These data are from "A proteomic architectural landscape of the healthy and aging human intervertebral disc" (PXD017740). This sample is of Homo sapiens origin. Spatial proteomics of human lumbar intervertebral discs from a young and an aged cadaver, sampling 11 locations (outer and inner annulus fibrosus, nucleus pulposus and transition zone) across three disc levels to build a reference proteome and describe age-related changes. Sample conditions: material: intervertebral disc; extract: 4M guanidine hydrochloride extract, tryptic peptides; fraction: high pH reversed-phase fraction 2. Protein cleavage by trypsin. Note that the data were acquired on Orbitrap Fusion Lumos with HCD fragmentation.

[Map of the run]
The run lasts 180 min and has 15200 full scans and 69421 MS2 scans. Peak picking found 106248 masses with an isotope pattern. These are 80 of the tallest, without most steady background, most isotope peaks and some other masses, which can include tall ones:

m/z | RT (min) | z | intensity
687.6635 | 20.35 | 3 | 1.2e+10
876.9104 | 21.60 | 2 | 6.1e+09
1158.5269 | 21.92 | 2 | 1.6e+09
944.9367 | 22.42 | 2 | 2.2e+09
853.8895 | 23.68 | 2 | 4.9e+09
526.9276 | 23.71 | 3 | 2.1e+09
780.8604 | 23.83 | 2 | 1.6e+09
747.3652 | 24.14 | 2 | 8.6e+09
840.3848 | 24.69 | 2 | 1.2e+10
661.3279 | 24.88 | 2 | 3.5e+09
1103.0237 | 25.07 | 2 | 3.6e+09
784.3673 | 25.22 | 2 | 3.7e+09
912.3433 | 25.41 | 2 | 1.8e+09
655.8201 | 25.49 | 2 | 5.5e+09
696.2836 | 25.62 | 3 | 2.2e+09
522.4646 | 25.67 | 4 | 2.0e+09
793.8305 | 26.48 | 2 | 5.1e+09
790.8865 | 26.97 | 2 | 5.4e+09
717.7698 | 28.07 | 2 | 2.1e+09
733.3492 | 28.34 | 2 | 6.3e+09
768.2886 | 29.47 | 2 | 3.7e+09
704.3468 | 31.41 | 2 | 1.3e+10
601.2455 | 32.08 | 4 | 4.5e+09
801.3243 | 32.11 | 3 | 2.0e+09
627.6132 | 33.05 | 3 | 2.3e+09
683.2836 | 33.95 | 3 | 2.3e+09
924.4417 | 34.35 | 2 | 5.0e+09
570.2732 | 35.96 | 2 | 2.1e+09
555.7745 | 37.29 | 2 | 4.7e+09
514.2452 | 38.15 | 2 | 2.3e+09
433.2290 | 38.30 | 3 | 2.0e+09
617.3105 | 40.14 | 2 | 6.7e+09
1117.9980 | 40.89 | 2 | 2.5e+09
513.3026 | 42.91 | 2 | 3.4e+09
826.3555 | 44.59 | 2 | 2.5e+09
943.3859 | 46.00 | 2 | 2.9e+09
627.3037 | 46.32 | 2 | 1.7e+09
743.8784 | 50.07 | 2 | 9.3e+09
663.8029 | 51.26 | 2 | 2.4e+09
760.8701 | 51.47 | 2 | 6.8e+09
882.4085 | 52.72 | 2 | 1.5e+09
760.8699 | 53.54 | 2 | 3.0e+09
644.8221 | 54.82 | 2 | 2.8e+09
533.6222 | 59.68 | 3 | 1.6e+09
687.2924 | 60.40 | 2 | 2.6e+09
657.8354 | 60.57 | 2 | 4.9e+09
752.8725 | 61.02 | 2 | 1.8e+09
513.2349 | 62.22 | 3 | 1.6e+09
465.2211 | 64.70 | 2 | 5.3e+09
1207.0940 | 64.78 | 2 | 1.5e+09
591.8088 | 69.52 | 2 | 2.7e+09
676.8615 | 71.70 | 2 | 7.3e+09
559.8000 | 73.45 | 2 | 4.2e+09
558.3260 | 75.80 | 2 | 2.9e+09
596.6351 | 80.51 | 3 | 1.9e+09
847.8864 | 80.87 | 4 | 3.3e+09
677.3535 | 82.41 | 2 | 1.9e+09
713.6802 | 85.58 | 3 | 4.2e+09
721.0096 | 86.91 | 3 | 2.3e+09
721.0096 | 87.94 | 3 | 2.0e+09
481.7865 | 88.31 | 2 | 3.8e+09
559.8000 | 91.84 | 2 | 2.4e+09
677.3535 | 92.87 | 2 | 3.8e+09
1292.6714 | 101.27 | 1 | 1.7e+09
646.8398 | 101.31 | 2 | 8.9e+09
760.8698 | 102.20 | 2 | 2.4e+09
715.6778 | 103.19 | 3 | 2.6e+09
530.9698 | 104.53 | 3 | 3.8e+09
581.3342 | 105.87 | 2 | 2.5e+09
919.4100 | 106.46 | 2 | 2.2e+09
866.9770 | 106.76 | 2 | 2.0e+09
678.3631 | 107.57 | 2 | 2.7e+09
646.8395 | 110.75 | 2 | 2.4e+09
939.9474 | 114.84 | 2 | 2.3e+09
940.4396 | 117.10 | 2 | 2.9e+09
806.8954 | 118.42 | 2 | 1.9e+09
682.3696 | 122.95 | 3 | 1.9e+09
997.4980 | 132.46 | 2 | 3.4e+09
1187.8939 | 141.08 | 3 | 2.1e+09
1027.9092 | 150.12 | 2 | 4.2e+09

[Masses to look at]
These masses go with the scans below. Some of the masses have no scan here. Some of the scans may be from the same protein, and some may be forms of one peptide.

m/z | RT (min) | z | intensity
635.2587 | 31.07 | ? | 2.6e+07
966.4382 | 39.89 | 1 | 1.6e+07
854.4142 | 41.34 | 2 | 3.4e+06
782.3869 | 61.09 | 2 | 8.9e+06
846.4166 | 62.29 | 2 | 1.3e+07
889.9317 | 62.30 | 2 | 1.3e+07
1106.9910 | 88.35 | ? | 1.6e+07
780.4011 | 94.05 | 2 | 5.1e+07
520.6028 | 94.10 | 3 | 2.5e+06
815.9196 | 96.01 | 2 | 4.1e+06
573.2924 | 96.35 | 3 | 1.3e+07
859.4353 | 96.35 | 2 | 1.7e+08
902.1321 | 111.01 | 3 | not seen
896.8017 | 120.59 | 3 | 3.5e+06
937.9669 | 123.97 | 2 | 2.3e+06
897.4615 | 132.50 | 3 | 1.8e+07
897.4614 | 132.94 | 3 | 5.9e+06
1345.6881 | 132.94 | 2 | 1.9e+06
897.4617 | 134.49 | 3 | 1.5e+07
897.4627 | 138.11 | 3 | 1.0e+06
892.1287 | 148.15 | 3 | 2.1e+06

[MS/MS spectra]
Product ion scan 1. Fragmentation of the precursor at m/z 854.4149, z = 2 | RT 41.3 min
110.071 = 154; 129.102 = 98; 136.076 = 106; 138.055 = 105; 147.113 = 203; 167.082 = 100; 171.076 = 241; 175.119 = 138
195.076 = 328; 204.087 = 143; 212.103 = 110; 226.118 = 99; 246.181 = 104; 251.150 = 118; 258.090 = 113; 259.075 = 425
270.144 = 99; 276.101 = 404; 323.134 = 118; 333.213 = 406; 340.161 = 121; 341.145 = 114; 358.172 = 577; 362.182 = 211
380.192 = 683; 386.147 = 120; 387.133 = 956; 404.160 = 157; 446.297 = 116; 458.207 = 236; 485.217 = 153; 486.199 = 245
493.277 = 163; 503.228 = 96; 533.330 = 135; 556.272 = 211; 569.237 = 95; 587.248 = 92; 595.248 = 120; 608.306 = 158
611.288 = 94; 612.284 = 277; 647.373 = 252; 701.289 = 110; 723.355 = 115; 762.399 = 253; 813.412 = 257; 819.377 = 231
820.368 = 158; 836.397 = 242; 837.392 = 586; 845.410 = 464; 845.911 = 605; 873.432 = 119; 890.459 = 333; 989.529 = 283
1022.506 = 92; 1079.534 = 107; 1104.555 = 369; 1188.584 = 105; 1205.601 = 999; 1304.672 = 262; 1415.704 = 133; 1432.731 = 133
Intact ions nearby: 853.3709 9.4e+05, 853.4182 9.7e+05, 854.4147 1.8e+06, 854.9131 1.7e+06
Possible identities:
  QM(ox)QVTDVQDNSISVK [0.99]
Peak annotations:
  129.10 y1-H2O+
  147.11 y1+
  212.10 b2-CH4SO+
  246.18 y2+
  258.09 b2-H2O+
  259.08 b2-NH3+
  276.10 b2+
  333.21 y3+
  340.16 b3-CH4SO+
  386.15 b3-H2O+
  387.13 b3-NH3+
  404.16 b3+
  446.30 y4+
  485.22 b4-H2O+
  486.20 b4-NH3+
  503.23 b4+
  533.33 y5+
  587.25 b5-NH3+
  647.37 y6+
  701.29 b6-H2O+
  762.40 y7+
  845.41 parent-H2O++
  845.91 parent-H2O++ isotope
  873.43 y8-NH3+
  890.46 y8+
  989.53 y9+
  1104.56 y10+
  1188.58 y11-NH3+
  1205.60 y11+
  1304.67 y12+
  1415.70 y13-NH3+
  1432.73 y13+

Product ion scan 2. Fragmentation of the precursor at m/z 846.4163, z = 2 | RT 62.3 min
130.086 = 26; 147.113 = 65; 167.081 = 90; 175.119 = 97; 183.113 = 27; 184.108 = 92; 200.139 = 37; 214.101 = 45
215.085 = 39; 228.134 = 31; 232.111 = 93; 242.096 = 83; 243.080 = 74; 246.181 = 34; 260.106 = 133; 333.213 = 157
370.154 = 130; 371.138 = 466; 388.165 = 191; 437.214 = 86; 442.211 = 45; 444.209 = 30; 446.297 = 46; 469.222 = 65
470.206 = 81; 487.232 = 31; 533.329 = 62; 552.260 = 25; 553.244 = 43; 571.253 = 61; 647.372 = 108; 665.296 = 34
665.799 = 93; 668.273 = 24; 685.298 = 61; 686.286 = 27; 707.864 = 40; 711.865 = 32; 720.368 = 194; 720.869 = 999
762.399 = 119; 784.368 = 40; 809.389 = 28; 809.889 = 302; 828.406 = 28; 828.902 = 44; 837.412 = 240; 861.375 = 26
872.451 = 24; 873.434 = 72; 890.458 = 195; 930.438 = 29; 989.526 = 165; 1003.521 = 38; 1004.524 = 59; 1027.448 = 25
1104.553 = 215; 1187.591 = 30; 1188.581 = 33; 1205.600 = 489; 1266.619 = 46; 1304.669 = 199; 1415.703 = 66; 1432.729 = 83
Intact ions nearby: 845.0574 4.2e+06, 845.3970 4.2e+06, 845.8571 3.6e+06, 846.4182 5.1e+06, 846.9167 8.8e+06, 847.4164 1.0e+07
Relative to scan 1, the neutral mass is about 16.00 Da lighter. Recurring here: scan 1's y6+, y7+, y8+, y9+, y10+, y11+, y12+ and y13+. Moved by the same mass: that scan's b2+ to 260.11, b3+ to 388.17, b4+ to 487.23.
Possible identities:
  QMQVTDVQDNSISVK [0.99]
Peak annotations:
  130.09 y1-NH3+
  147.11 y1+
  200.14 QV-CO internal
  228.13 QV internal
  232.11 a2+
  242.10 b2-H2O+
  243.08 b2-NH3+
  246.18 y2+
  260.11 b2+
  333.21 y3+
  370.15 b3-H2O+
  371.14 b3-NH3+
  388.17 b3+
  444.21 QVTD internal
  446.30 y4+
  469.22 b4-H2O+
  470.21 b4-NH3+
  487.23 b4+
  533.33 y5+
  571.25 b5-NH3+
  647.37 y6+
  685.30 b6-H2O+
  686.29 b6-NH3+
  707.86 y13-H2O++
  762.40 y7+
  784.37 b7-H2O+
  837.41 parent-H2O++
  872.45 y8-H2O+
  873.43 y8-NH3+
  890.46 y8+
  930.44 b8+
  989.53 y9+
  1027.45 b9-H2O+
  1104.55 y10+
  1187.59 y11-H2O+
  1188.58 y11-NH3+
  1205.60 y11+
  1304.67 y12+
  1415.70 y13-NH3+
  1432.73 y13+

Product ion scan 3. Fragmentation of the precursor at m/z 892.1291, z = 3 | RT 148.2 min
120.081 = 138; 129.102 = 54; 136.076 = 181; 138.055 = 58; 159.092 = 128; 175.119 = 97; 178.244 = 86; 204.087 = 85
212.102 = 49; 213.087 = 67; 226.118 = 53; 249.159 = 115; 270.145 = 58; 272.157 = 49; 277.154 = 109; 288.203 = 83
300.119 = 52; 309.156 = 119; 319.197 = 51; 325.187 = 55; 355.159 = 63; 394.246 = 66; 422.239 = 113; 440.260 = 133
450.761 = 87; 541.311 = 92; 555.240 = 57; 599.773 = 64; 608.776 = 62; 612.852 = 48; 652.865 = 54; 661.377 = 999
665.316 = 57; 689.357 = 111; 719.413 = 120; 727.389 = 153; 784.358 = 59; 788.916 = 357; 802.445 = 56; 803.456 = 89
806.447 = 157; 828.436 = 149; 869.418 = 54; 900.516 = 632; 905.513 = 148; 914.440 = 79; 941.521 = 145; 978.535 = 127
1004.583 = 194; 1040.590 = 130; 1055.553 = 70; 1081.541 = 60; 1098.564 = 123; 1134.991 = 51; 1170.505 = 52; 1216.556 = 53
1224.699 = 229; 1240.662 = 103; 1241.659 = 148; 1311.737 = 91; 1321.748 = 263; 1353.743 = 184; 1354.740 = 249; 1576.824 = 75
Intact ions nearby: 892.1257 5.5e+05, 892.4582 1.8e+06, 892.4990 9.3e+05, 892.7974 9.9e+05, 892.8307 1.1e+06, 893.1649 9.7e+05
Possible identities:
  TGPMK(carb)EINLAPDSSSVVVSGLMVATK [0.35]
Peak annotations:
  129.10 y1-H2O+
  319.20 y3+
  719.41 y7+
  788.92 y16++
  806.45 y8+
  905.51 y9+
  914.44 b8+
  1004.58 y10+
  1081.54 b10-NH3+
  1098.56 b10+
  1576.82 y16+

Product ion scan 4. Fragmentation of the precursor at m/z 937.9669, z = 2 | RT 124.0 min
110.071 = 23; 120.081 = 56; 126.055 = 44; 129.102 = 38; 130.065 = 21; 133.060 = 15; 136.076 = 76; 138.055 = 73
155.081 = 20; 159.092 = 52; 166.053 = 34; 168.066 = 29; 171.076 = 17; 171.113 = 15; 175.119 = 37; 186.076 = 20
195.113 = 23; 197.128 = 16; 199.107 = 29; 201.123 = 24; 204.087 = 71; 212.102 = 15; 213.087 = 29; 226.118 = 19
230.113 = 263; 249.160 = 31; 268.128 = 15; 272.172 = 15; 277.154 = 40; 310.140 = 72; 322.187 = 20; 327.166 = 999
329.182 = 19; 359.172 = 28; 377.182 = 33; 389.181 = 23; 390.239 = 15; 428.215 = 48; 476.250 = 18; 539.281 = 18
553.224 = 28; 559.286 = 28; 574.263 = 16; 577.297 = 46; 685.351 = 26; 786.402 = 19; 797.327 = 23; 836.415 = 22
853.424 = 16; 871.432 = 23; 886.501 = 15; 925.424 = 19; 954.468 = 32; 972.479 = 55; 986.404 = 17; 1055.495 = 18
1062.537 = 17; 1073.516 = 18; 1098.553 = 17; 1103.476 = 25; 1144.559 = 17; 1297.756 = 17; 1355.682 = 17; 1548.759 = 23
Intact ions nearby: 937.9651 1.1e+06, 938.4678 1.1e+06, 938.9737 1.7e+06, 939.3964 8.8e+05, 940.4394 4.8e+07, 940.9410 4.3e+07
Possible identities:
  FTQVTPTSLSAQWTPPN [0.99]
Peak annotations:
  120.08 F immonium
  133.06 y1+
  159.09 W immonium
  171.11 TP-CO internal
  195.11 PP internal
  199.11 TP internal
  201.12 VT internal
  212.10 y2-H2O+
  213.09 y2-NH3+
  230.11 y2+
  310.14 y3-NH3+
  327.17 y3+
  329.18 TQV internal
  359.17 b3-H2O+
  377.18 b3+
  428.22 y4+
  476.25 b4+
  559.29 b5-H2O+
  577.30 b5+
  1062.54 b10+
  1548.76 b14+

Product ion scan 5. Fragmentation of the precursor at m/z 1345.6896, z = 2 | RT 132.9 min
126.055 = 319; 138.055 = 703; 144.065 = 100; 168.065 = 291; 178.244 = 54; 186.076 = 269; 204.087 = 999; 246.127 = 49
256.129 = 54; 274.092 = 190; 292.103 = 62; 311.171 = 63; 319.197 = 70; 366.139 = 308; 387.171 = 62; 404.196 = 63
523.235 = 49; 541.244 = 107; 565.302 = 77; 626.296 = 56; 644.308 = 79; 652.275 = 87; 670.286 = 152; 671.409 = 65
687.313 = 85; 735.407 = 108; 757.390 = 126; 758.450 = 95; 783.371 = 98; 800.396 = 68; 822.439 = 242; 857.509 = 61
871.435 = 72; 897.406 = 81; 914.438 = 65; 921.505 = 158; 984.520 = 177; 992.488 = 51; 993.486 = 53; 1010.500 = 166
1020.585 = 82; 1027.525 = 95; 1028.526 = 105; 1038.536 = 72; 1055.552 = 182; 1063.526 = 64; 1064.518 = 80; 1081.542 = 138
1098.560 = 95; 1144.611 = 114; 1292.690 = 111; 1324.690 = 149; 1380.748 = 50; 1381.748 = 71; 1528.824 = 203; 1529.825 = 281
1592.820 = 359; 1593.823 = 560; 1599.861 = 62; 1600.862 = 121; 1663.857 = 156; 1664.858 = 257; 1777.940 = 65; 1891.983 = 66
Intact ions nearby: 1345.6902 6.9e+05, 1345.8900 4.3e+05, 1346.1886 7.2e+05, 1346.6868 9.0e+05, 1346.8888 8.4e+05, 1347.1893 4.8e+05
Possible identities:
  TGPMK(carb)EINLAPDSSSVVVSGLM(ox)VATK [0.90]
Peak annotations:
  256.13 b3+
  319.20 y3+
  387.17 b4+
  541.24 b5-NH3+
  565.30 y5+
  670.29 b6-NH3+
  671.41 y7-CH4SO+
  687.31 b6+
  735.41 y7+
  783.37 b7-NH3+
  800.40 b7+
  822.44 y8+
  857.51 y9-CH4SO+
  897.41 b8-NH3+
  914.44 b8+
  921.51 y9+
  1010.50 b9-NH3+
  1020.59 y10+
  1027.53 b9+
  1028.53 b9+ isotope
  1081.54 b10-NH3+
  1098.56 b10+
  1380.75 y14+
  1381.75 y14+ isotope
  1528.82 y16-CH4SO+
  1529.83 y16-CH4SO+ isotope
  1592.82 y16+
  1593.82 y16+ isotope
  1599.86 y17-CH4SO+
  1663.86 y17+
  1664.86 y17+ isotope

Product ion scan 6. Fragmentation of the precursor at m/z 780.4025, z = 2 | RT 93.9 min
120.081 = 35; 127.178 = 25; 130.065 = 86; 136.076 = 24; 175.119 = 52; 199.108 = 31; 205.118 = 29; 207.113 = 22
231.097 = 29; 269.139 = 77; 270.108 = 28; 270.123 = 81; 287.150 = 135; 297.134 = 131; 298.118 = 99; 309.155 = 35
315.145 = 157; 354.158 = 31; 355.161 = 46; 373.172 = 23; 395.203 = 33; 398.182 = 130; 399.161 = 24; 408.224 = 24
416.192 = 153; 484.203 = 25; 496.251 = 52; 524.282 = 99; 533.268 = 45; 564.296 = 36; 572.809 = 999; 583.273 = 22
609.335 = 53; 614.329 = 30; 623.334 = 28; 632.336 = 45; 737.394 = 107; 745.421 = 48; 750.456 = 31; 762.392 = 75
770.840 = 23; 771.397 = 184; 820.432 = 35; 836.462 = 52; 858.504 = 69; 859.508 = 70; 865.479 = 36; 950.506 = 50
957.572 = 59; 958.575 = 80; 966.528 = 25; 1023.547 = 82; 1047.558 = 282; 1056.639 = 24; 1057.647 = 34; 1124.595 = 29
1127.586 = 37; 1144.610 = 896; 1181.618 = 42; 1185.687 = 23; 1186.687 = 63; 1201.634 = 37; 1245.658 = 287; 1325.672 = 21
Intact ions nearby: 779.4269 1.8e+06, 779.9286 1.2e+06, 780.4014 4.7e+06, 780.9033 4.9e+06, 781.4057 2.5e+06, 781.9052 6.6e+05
Possible identities:
  QWTPPNVQLTGYR [0.99]
Peak annotations:
  136.08 Y immonium
  175.12 y1+
  199.11 TP internal
  287.15 a2+
  297.13 b2-H2O+
  298.12 b2-NH3+
  309.16 PPN internal
  315.15 b2+
  395.20 y3+
  398.18 b3-H2O+
  408.22 PPNV internal
  416.19 b3+
  496.25 y4+
  524.28 y9++
  564.30 y10-NH3++
  572.81 y10++
  609.34 y5+
  614.33 y11-H2O++
  623.33 y11++
  737.39 y6+
  771.40 parent-H2O++
  836.46 y7+
  950.51 y8+
  1047.56 y9+
  1127.59 y10-NH3+
  1144.61 y10+
  1245.66 y11+

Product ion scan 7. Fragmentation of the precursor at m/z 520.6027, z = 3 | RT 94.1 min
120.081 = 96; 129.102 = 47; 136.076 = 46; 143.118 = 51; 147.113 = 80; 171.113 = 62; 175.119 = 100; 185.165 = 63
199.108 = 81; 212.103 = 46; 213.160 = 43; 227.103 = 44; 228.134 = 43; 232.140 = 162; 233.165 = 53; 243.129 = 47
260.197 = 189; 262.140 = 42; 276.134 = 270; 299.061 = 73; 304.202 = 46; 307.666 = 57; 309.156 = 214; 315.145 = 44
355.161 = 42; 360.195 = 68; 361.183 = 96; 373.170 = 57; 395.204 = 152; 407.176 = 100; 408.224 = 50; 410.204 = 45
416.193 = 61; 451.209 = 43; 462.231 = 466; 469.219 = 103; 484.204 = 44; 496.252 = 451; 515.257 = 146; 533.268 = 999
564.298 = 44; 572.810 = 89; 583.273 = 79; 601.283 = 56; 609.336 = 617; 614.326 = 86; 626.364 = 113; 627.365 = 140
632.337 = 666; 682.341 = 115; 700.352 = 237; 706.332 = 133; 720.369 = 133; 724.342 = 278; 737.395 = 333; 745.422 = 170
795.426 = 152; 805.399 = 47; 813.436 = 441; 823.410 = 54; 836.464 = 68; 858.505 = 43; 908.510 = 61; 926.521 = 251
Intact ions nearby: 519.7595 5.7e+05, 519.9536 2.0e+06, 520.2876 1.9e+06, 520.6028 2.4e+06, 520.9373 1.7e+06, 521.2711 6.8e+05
Same neutral mass as scan 6, in a different charge state and at about the same time. The peaks in common include that scan's b3+, y1+, y3+, y4+, y5+, y6+, y7+ and y10++.
Possible identities:
  QWTPPNVQLTGYR [0.99]
Peak annotations:
  136.08 Y immonium
  175.12 y1+
  309.16 PPN internal
  315.15 b2+
  360.20 y6-H2O++
  395.20 y3+
  408.22 PPNV internal
  410.20 TPPN internal
  416.19 b3+
  496.25 y4+
  564.30 y10-NH3++
  572.81 y10++
  609.34 y5+
  614.33 y11-H2O++
  706.33 b6-H2O+
  720.37 y6-NH3+
  724.34 b6+
  737.40 y6+
  805.40 b7-H2O+
  823.41 b7+
  836.46 y7+

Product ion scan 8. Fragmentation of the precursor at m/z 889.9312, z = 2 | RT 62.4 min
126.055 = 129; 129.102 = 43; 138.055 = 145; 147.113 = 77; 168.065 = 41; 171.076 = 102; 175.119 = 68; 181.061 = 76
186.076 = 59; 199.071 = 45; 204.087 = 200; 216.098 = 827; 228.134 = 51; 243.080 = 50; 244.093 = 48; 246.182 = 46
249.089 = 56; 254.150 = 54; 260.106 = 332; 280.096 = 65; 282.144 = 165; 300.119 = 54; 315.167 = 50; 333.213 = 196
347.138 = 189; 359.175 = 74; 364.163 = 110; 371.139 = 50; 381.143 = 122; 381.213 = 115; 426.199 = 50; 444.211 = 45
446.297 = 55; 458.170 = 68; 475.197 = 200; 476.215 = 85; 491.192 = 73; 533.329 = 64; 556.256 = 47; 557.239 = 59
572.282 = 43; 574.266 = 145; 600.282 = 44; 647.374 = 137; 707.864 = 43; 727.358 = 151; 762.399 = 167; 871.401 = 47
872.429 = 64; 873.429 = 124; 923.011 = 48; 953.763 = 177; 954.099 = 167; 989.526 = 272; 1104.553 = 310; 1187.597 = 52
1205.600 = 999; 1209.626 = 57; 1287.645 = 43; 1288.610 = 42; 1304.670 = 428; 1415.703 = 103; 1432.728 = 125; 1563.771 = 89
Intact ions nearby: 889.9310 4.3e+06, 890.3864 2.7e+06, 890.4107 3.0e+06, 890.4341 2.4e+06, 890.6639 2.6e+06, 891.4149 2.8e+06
Relative to scan 2, the neutral mass is about 87.03 Da heavier. The two peak together, so the shorter may have broken off the longer in the ion source. Shared peaks include scan 2's y5+, y6+, y7+, y9+, y10+, y11+, y12+ and y13+. Shifted by that mass: that scan's b2+ to 347.14 (b3+ here), b3+ to 475.20 (b4+ here), b4+ to 574.27 (b5+ here).
Possible identities:
  SQMQVTDVQDNSISVK [0.99]
Peak annotations:
  129.10 y1-H2O+
  147.11 y1+
  199.07 b2-NH3+
  216.10 b2+
  228.13 QV internal
  244.09 QD internal
  246.18 y2+
  260.11 QM internal
  315.17 NSI internal
  333.21 y3+
  347.14 b3+
  359.18 MQV internal
  444.21 QVTD internal
  446.30 y4+
  458.17 b4-NH3+
  475.20 b4+
  533.33 y5+
  556.26 b5-H2O+
  557.24 b5-NH3+
  574.27 b5+
  647.37 y6+
  707.86 y13-H2O++
  762.40 y7+
  871.40 b8-H2O+
  873.43 y8-NH3+
  989.53 y9+
  1104.55 y10+
  1187.60 y11-H2O+
  1205.60 y11+
  1287.65 y12-NH3+
  1304.67 y12+
  1415.70 y13-NH3+
  1432.73 y13+
  1563.77 y14+

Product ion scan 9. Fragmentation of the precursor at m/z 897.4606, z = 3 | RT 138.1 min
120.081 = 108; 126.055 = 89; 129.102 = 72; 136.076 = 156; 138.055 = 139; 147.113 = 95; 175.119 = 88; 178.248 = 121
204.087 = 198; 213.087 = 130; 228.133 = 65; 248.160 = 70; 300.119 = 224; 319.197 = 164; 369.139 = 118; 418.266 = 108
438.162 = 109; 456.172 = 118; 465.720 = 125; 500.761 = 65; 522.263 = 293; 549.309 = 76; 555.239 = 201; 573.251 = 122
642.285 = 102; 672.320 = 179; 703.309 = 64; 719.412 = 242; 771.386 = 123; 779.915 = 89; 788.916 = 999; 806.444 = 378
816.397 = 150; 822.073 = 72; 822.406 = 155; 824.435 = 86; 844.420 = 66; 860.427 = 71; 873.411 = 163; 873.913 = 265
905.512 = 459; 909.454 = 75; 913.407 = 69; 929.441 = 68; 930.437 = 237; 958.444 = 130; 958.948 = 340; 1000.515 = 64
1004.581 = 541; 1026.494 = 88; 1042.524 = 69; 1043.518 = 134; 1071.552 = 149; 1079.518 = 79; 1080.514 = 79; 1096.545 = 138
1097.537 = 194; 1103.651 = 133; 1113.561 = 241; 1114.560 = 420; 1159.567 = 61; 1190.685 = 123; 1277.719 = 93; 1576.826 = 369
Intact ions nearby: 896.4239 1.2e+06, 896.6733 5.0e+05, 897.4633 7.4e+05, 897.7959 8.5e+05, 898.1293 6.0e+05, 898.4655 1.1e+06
Possible identities:
  (carb)-TGPM(ox)KEINLAPDSSSVVVSGLMVATK [0.35]
  TGPM(ox)K(carb)EINLAPDSSSVVVSGLMVATK [0.35]
  TGP(ox)MK(carb)EINLAPDSSSVVVSGLMVATK [0.10]
Peak annotations (first sequence):
  129.10 y1-H2O+
  147.11 y1+
  213.09 PD internal
  228.13 IN internal
  248.16 y2+
  300.12 PDS internal
  319.20 y3+
  418.27 y4+
  465.72 b8++
  522.26 b9++
  549.31 y5+
  573.25 PDSSSV internal
  703.31 b6+
  719.41 y7+
  779.92 y16-H2O++
  788.92 y16++
  806.44 y8+
  816.40 b7+
  824.44 y17++
  905.51 y9+
  913.41 b8-NH3+
  930.44 b8+
  1004.58 y10+
  1026.49 b9-NH3+
  1043.52 b9+
  1096.55 b10-H2O+
  1097.54 b10-NH3+
  1103.65 y11+
  1114.56 b10+
  1190.69 y12+
  1277.72 y13+
  1576.83 y16+

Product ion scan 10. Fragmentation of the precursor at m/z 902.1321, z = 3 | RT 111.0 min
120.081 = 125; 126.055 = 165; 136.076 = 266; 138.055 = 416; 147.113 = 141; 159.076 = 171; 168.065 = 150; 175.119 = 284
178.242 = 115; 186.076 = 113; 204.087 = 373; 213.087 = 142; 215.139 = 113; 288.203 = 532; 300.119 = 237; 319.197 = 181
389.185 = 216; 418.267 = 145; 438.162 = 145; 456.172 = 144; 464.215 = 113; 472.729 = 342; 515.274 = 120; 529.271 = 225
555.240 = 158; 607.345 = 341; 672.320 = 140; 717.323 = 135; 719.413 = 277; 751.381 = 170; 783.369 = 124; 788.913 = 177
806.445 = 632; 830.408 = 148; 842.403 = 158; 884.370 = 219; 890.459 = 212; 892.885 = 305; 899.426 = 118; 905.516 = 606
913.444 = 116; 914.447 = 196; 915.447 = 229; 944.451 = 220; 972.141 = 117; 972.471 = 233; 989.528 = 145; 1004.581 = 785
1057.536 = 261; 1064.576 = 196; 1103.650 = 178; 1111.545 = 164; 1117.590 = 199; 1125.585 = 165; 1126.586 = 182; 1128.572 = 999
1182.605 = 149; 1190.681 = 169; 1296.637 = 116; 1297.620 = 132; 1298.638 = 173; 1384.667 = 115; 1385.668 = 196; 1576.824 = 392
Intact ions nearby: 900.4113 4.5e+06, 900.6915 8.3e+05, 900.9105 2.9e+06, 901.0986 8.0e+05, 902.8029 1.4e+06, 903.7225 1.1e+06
Possible identities:
  (cam)-TGPM(ox)KEINLAPDSSSVVVSGLMVATK [0.35]
  TGPM(ox)K(cam)EINLAPDSSSVVVSGLMVATK [0.15]
  (cam)-TGP(ox)MKEINLAPDSSSVVVSGLMVATK [0.10]
  TGPM(ox)KE(cam)INLAPDSSSVVVSGLMVATK [0.10]
Peak annotations (first sequence):
  147.11 y1+
  159.08 b1+
  213.09 PD internal
  300.12 PDS internal
  319.20 y3+
  389.19 SGLM internal
  418.27 y4+
  464.22 b8-NH3++
  472.73 b8++
  529.27 b9++
  717.32 b6+
  719.41 y7+
  788.91 y16++
  806.45 y8+
  830.41 b7+
  842.40 b16-NH3++
  905.52 y9+
  944.45 b8+
  1004.58 y10+
  1057.54 b9+
  1064.58 b10-CH4SO+
  1103.65 y11+
  1111.55 b10-NH3+
  1128.57 b10+
  1190.68 y12+
  1576.82 y16+

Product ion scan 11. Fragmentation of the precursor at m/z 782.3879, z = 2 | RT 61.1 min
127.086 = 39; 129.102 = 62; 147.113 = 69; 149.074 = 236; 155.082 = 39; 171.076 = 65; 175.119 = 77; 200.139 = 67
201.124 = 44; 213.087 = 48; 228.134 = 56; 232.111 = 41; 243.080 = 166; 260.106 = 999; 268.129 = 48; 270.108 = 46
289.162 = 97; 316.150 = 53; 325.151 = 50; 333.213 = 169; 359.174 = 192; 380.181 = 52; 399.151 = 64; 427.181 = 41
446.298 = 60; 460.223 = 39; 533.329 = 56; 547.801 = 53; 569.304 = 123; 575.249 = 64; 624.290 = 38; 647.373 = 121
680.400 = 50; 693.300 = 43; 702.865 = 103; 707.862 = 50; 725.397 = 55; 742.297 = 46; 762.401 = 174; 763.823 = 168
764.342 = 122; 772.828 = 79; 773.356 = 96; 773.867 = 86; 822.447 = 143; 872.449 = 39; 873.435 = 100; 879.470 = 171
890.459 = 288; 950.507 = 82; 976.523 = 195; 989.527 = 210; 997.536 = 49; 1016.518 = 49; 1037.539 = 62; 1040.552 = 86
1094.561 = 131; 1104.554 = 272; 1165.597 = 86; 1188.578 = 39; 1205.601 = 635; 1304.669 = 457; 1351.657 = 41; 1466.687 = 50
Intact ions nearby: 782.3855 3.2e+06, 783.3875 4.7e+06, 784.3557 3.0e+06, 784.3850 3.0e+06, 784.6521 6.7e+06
Relative to scan 2, the neutral mass is about 128.06 Da lighter. The peaks in common include scan 2's y5+, y6+, y7+, y8+, y9+, y10+, y11+ and y12+. Shifted by that mass: scan 2's b3+ to 260.11 (b2+ here), b4+ to 359.17 (b3+ here).
Possible identities:
  MQVTDVQDNSISVK [0.99]
Peak annotations:
  129.10 y1-H2O+
  147.11 y1+
  200.14 QV-CO internal
  201.12 VT internal
  228.13 QV internal
  232.11 a2+
  243.08 b2-NH3+
  260.11 b2+
  316.15 VTD internal
  333.21 y3+
  359.17 b3+
  446.30 y4+
  460.22 b4+
  533.33 y5+
  575.25 b5+
  647.37 y6+
  707.86 y13-H2O++
  762.40 y7+
  773.87 parent-NH3++
  872.45 y8-H2O+
  873.44 y8-NH3+
  890.46 y8+
  989.53 y9+
  1104.55 y10+
  1188.58 y11-NH3+
  1205.60 y11+
  1304.67 y12+

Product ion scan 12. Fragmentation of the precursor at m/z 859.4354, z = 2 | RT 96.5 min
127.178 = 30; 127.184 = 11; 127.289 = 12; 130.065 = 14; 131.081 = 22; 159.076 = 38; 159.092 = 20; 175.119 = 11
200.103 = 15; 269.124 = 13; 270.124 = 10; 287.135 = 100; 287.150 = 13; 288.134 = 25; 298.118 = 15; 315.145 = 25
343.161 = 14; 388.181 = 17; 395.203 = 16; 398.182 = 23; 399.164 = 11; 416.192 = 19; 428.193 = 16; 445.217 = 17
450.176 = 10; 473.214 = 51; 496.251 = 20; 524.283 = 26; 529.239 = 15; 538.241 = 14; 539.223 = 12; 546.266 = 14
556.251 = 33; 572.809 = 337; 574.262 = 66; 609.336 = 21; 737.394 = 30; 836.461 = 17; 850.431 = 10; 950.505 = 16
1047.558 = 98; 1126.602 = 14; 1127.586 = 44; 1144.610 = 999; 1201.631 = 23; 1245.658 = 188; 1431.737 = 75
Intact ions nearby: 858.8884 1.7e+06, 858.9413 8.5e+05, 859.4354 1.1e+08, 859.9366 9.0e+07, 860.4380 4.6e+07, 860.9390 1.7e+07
Compared with scan 6, the neutral mass is about 158.07 Da heavier. Recurring here: scan 6's y6+, y7+, y8+, y9+, y9++, y10+, y10++ and y11+. Shifted by that mass: that scan's b2+ to 473.21 (b4+ here), b3+ to 574.26 (b5+ here).
Possible identities:
  SAQWTPPNVQLTGYR [0.99]
Peak annotations:
  131.08 a2+
  159.08 b2+
  159.09 W immonium
  175.12 y1+
  200.10 AQ internal
  269.12 b3-H2O+
  270.12 WT-H2O internal
  287.14 b3+
  287.15 QW-CO internal
  288.13 WT internal
  315.15 QW internal
  395.20 y3+
  398.18 QWT-H2O internal
  416.19 QWT internal
  445.22 a4+
  473.21 b4+
  496.25 y4+
  524.28 y9++
  546.27 a5+
  556.25 b5-H2O+
  572.81 y10++
  574.26 b5+
  609.34 y5+
  737.39 y6+
  836.46 y7+
  850.43 parent-H2O++
  950.51 y8+
  1047.56 y9+
  1126.60 y10-H2O+
  1127.59 y10-NH3+
  1144.61 y10+
  1245.66 y11+
  1431.74 y12+

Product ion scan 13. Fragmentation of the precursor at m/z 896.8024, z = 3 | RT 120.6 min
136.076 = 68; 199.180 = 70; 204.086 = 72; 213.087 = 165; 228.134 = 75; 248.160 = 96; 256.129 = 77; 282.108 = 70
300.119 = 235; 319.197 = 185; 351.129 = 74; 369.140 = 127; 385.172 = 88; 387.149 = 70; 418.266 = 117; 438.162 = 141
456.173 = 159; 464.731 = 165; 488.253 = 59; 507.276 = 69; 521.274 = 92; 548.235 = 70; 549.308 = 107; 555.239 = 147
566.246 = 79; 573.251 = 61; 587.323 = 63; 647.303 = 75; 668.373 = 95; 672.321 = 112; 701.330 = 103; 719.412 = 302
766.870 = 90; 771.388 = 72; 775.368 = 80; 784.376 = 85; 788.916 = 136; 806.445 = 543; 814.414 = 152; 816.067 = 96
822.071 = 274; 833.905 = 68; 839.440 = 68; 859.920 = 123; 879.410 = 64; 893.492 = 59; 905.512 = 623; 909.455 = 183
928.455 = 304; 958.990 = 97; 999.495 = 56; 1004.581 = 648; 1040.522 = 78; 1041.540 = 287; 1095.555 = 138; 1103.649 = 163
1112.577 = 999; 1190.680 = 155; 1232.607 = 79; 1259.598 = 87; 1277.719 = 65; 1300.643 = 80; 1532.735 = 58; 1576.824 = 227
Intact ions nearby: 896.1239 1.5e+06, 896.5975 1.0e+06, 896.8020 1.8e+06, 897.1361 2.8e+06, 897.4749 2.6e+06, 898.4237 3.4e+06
Possible identities:
  TGPMK(cam)EINLAPDSSSVVVSGLMVATK [0.25]
  (cam)-TGPMKEINLAPDSSSVVVSGLMVATK [0.20]
  TGPM(cam)KEINLAPDSSSVVVSGLMVATK [0.15]
  TGPMKE(cam)INLAPDSSSVVVSGLMVATK [0.10]
Peak annotations (first sequence):
  213.09 PD internal
  228.13 a3+
  248.16 y2+
  256.13 b3+
  282.11 PDS-H2O internal
  300.12 PDS internal
  319.20 y3+
  387.15 PDSS internal
  418.27 y4+
  464.73 b8++
  521.27 b9++
  549.31 y5+
  573.25 PDSSSV internal
  701.33 b6+
  719.41 y7+
  784.38 b15-H2O++
  788.92 y16++
  806.45 y8+
  814.41 b7+
  833.91 b16-H2O++
  905.51 y9+
  928.46 b8+
  1004.58 y10+
  1041.54 b9+
  1095.56 b10-NH3+
  1103.65 y11+
  1112.58 b10+
  1190.68 y12+
  1277.72 y13+
  1576.82 y16+

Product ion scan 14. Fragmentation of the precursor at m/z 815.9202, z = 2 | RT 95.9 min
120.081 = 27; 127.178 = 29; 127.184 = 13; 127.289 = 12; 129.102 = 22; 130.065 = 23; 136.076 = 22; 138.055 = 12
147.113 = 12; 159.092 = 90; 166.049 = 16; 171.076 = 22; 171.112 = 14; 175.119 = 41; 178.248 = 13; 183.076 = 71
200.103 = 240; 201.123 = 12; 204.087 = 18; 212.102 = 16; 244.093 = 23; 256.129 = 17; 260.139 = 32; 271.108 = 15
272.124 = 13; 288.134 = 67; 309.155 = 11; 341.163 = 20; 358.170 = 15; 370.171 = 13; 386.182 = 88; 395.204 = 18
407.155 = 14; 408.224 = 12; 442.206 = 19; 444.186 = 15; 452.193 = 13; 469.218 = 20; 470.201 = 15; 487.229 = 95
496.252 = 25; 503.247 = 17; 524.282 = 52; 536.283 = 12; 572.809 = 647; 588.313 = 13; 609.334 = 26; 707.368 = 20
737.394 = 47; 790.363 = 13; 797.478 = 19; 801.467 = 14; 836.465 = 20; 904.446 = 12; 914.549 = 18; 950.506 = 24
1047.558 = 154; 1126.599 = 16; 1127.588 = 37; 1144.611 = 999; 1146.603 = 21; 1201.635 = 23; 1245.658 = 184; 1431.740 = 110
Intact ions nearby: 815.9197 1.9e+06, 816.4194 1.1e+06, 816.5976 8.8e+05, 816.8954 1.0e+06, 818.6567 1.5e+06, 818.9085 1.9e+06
Relative to scan 6, the neutral mass is about 71.04 Da heavier. Recurring here: that scan's y6+, y7+, y8+, y9+, y9++, y10+, y10++ and y11+. Shifted by that mass: scan 6's b2+ to 386.18 (b3+ here), b3+ to 487.23 (b4+ here).
Possible identities:
  AQWTPPNVQLTGYR [0.99]
Peak annotations:
  136.08 Y immonium
  159.09 W immonium
  175.12 y1+
  183.08 b2-NH3+
  200.10 b2+
  212.10 PN internal
  260.14 WT-CO internal
  288.13 WT internal
  309.16 PPN internal
  386.18 b3+
  395.20 y3+
  408.22 PPNV internal
  469.22 b4-H2O+
  470.20 b4-NH3+
  487.23 b4+
  496.25 y4+
  524.28 y9++
  536.28 PPNVQ internal
  572.81 y10++
  609.33 y5+
  707.37 y12-H2O++
  737.39 y6+
  836.47 y7+
  950.51 y8+
  1047.56 y9+
  1126.60 y10-H2O+
  1127.59 y10-NH3+
  1144.61 y10+
  1245.66 y11+
  1431.74 y12+

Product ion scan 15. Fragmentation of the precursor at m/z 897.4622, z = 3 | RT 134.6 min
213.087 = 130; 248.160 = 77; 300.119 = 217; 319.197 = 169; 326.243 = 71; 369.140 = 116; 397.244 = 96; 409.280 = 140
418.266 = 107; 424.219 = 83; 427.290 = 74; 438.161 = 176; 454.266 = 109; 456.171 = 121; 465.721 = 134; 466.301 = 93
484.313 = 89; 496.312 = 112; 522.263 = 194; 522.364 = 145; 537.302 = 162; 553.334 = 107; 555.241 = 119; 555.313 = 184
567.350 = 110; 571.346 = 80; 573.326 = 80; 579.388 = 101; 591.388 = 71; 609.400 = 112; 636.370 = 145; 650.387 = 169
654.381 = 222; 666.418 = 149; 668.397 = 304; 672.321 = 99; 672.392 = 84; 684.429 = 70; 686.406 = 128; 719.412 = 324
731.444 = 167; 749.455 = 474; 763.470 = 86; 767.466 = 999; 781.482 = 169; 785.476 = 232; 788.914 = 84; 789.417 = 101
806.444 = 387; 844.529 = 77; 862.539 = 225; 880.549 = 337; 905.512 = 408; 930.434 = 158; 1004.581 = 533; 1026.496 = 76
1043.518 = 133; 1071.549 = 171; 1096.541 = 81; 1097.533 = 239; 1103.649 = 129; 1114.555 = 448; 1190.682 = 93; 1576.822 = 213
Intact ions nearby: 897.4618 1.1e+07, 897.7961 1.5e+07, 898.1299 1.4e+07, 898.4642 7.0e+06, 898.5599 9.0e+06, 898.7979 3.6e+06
Possible identities:
  TGPM(ox)K(carb)EINLAPDSSSVVVSGLMVATK [0.40]
  (carb)-TGPM(ox)KEINLAPDSSSVVVSGLMVATK [0.25]
  TGP(ox)MK(carb)EINLAPDSSSVVVSGLMVATK [0.15]
Peak annotations (first sequence):
  248.16 y2+
  300.12 PDS internal
  319.20 y3+
  418.27 y4+
  465.72 b8++
  522.26 b9++
  719.41 y7+
  788.91 y16++
  789.42 y8-NH3+
  806.44 y8+
  905.51 y9+
  930.43 b8+
  1004.58 y10+
  1026.50 b9-NH3+
  1043.52 b9+
  1071.55 b21++
  1096.54 b10-H2O+
  1097.53 b10-NH3+
  1103.65 y11+
  1114.56 b10+
  1190.68 y12+
  1576.82 y16+

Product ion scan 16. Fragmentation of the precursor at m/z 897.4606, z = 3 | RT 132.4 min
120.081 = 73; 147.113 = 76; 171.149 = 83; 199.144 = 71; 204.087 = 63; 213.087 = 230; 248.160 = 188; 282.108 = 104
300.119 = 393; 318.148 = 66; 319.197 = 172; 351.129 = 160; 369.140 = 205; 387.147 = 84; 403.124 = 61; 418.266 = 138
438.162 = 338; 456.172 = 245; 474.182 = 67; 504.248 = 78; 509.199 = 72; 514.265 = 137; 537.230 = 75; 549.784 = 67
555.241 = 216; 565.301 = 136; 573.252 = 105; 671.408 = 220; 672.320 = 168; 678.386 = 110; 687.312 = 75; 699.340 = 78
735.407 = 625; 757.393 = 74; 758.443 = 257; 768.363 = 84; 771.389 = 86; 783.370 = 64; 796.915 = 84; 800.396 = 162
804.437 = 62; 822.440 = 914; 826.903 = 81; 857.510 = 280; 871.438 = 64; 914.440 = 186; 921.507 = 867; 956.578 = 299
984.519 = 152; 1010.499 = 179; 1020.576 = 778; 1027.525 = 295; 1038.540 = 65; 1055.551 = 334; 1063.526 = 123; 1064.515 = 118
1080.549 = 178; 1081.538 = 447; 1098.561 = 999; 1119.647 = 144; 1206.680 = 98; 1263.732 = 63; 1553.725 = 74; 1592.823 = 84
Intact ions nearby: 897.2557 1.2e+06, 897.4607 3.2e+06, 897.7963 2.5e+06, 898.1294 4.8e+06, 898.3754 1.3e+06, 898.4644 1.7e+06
Possible identities:
  (carb)-TGPMKEINLAPDSSSVVVSGLM(ox)VATK [0.45]
  TGPMK(carb)EINLAPDSSSVVVSGLM(ox)VATK [0.30]
Peak annotations (first sequence):
  147.11 y1+
  171.15 VV-CO internal
  199.14 VV internal
  213.09 PD internal
  248.16 y2+
  282.11 PDS-H2O internal
  300.12 PDS internal
  318.15 GLM(ox) internal
  319.20 y3+
  418.27 y4+
  474.18 PDSSS internal
  514.27 b9++
  549.78 b10++
  565.30 y5+
  573.25 PDSSSV internal
  671.41 y7-CH4SO+
  678.39 y6+
  687.31 b6+
  699.34 b13++
  735.41 y7+
  758.44 y8-CH4SO+
  783.37 b7-NH3+
  796.92 y16++
  800.40 b7+
  822.44 y8+
  826.90 b16-H2O++
  857.51 y9-CH4SO+
  914.44 b8+
  921.51 y9+
  956.58 y10-CH4SO+
  1010.50 b9-NH3+
  1020.58 y10+
  1027.53 b9+
  1080.55 b10-H2O+
  1081.54 b10-NH3+
  1098.56 b10+
  1119.65 y11+
  1206.68 y12+
  1553.73 b15-H2O+
  1592.82 y16+

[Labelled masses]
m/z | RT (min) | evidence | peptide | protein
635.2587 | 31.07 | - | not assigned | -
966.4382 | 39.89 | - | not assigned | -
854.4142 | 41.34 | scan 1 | QM(ox)QVTDVQDNSISVK | FN1
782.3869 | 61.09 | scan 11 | MQVTDVQDNSISVK | FN1
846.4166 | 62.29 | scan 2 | QMQVTDVQDNSISVK | FN1
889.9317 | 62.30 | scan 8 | SQMQVTDVQDNSISVK | FN1
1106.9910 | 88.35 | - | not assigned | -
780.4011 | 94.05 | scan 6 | QWTPPNVQLTGYR | FN1
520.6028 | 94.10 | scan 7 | QWTPPNVQLTGYR | FN1
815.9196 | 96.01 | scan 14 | AQWTPPNVQLTGYR | FN1
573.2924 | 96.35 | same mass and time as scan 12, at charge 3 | SAQWTPPNVQLTGYR | FN1
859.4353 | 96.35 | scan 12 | SAQWTPPNVQLTGYR | FN1
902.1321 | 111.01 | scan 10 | (cam)-TGPM(ox)KEINLAPDSSSVVVSGLMVATK (only a guess) | FN1, if the peptide is right
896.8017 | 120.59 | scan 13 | TGPMK(cam)EINLAPDSSSVVVSGLMVATK (only a guess) | FN1, if the peptide is right
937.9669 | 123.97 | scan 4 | FTQVTPTSLSAQWTPPN | FN1
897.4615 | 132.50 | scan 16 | (carb)-TGPMKEINLAPDSSSVVVSGLM(ox)VATK (only a guess) | FN1, if the peptide is right
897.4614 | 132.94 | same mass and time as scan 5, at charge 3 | TGPMK(carb)EINLAPDSSSVVVSGLM(ox)VATK | FN1
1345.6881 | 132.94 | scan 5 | TGPMK(carb)EINLAPDSSSVVVSGLM(ox)VATK | FN1
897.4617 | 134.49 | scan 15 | TGPM(ox)K(carb)EINLAPDSSSVVVSGLMVATK (only a guess) | FN1, if the peptide is right
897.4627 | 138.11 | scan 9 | (carb)-TGPM(ox)KEINLAPDSSSVVVSGLMVATK (site uncertain) | FN1
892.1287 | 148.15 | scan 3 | TGPMK(carb)EINLAPDSSSVVVSGLMVATK (only a guess) | FN1, if the peptide is right

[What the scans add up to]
- Scans 1, 2, 4, 5, 6, 7, 8, 9, 11, 12 and 14: 8 peptides of Fibronectin (FN1, P02751). These scans cover residues 1637-1652, 1821-1844 and 1853-1878 of its 2477 residues. Scans 3, 10, 13, 15 and 16 may belong here too.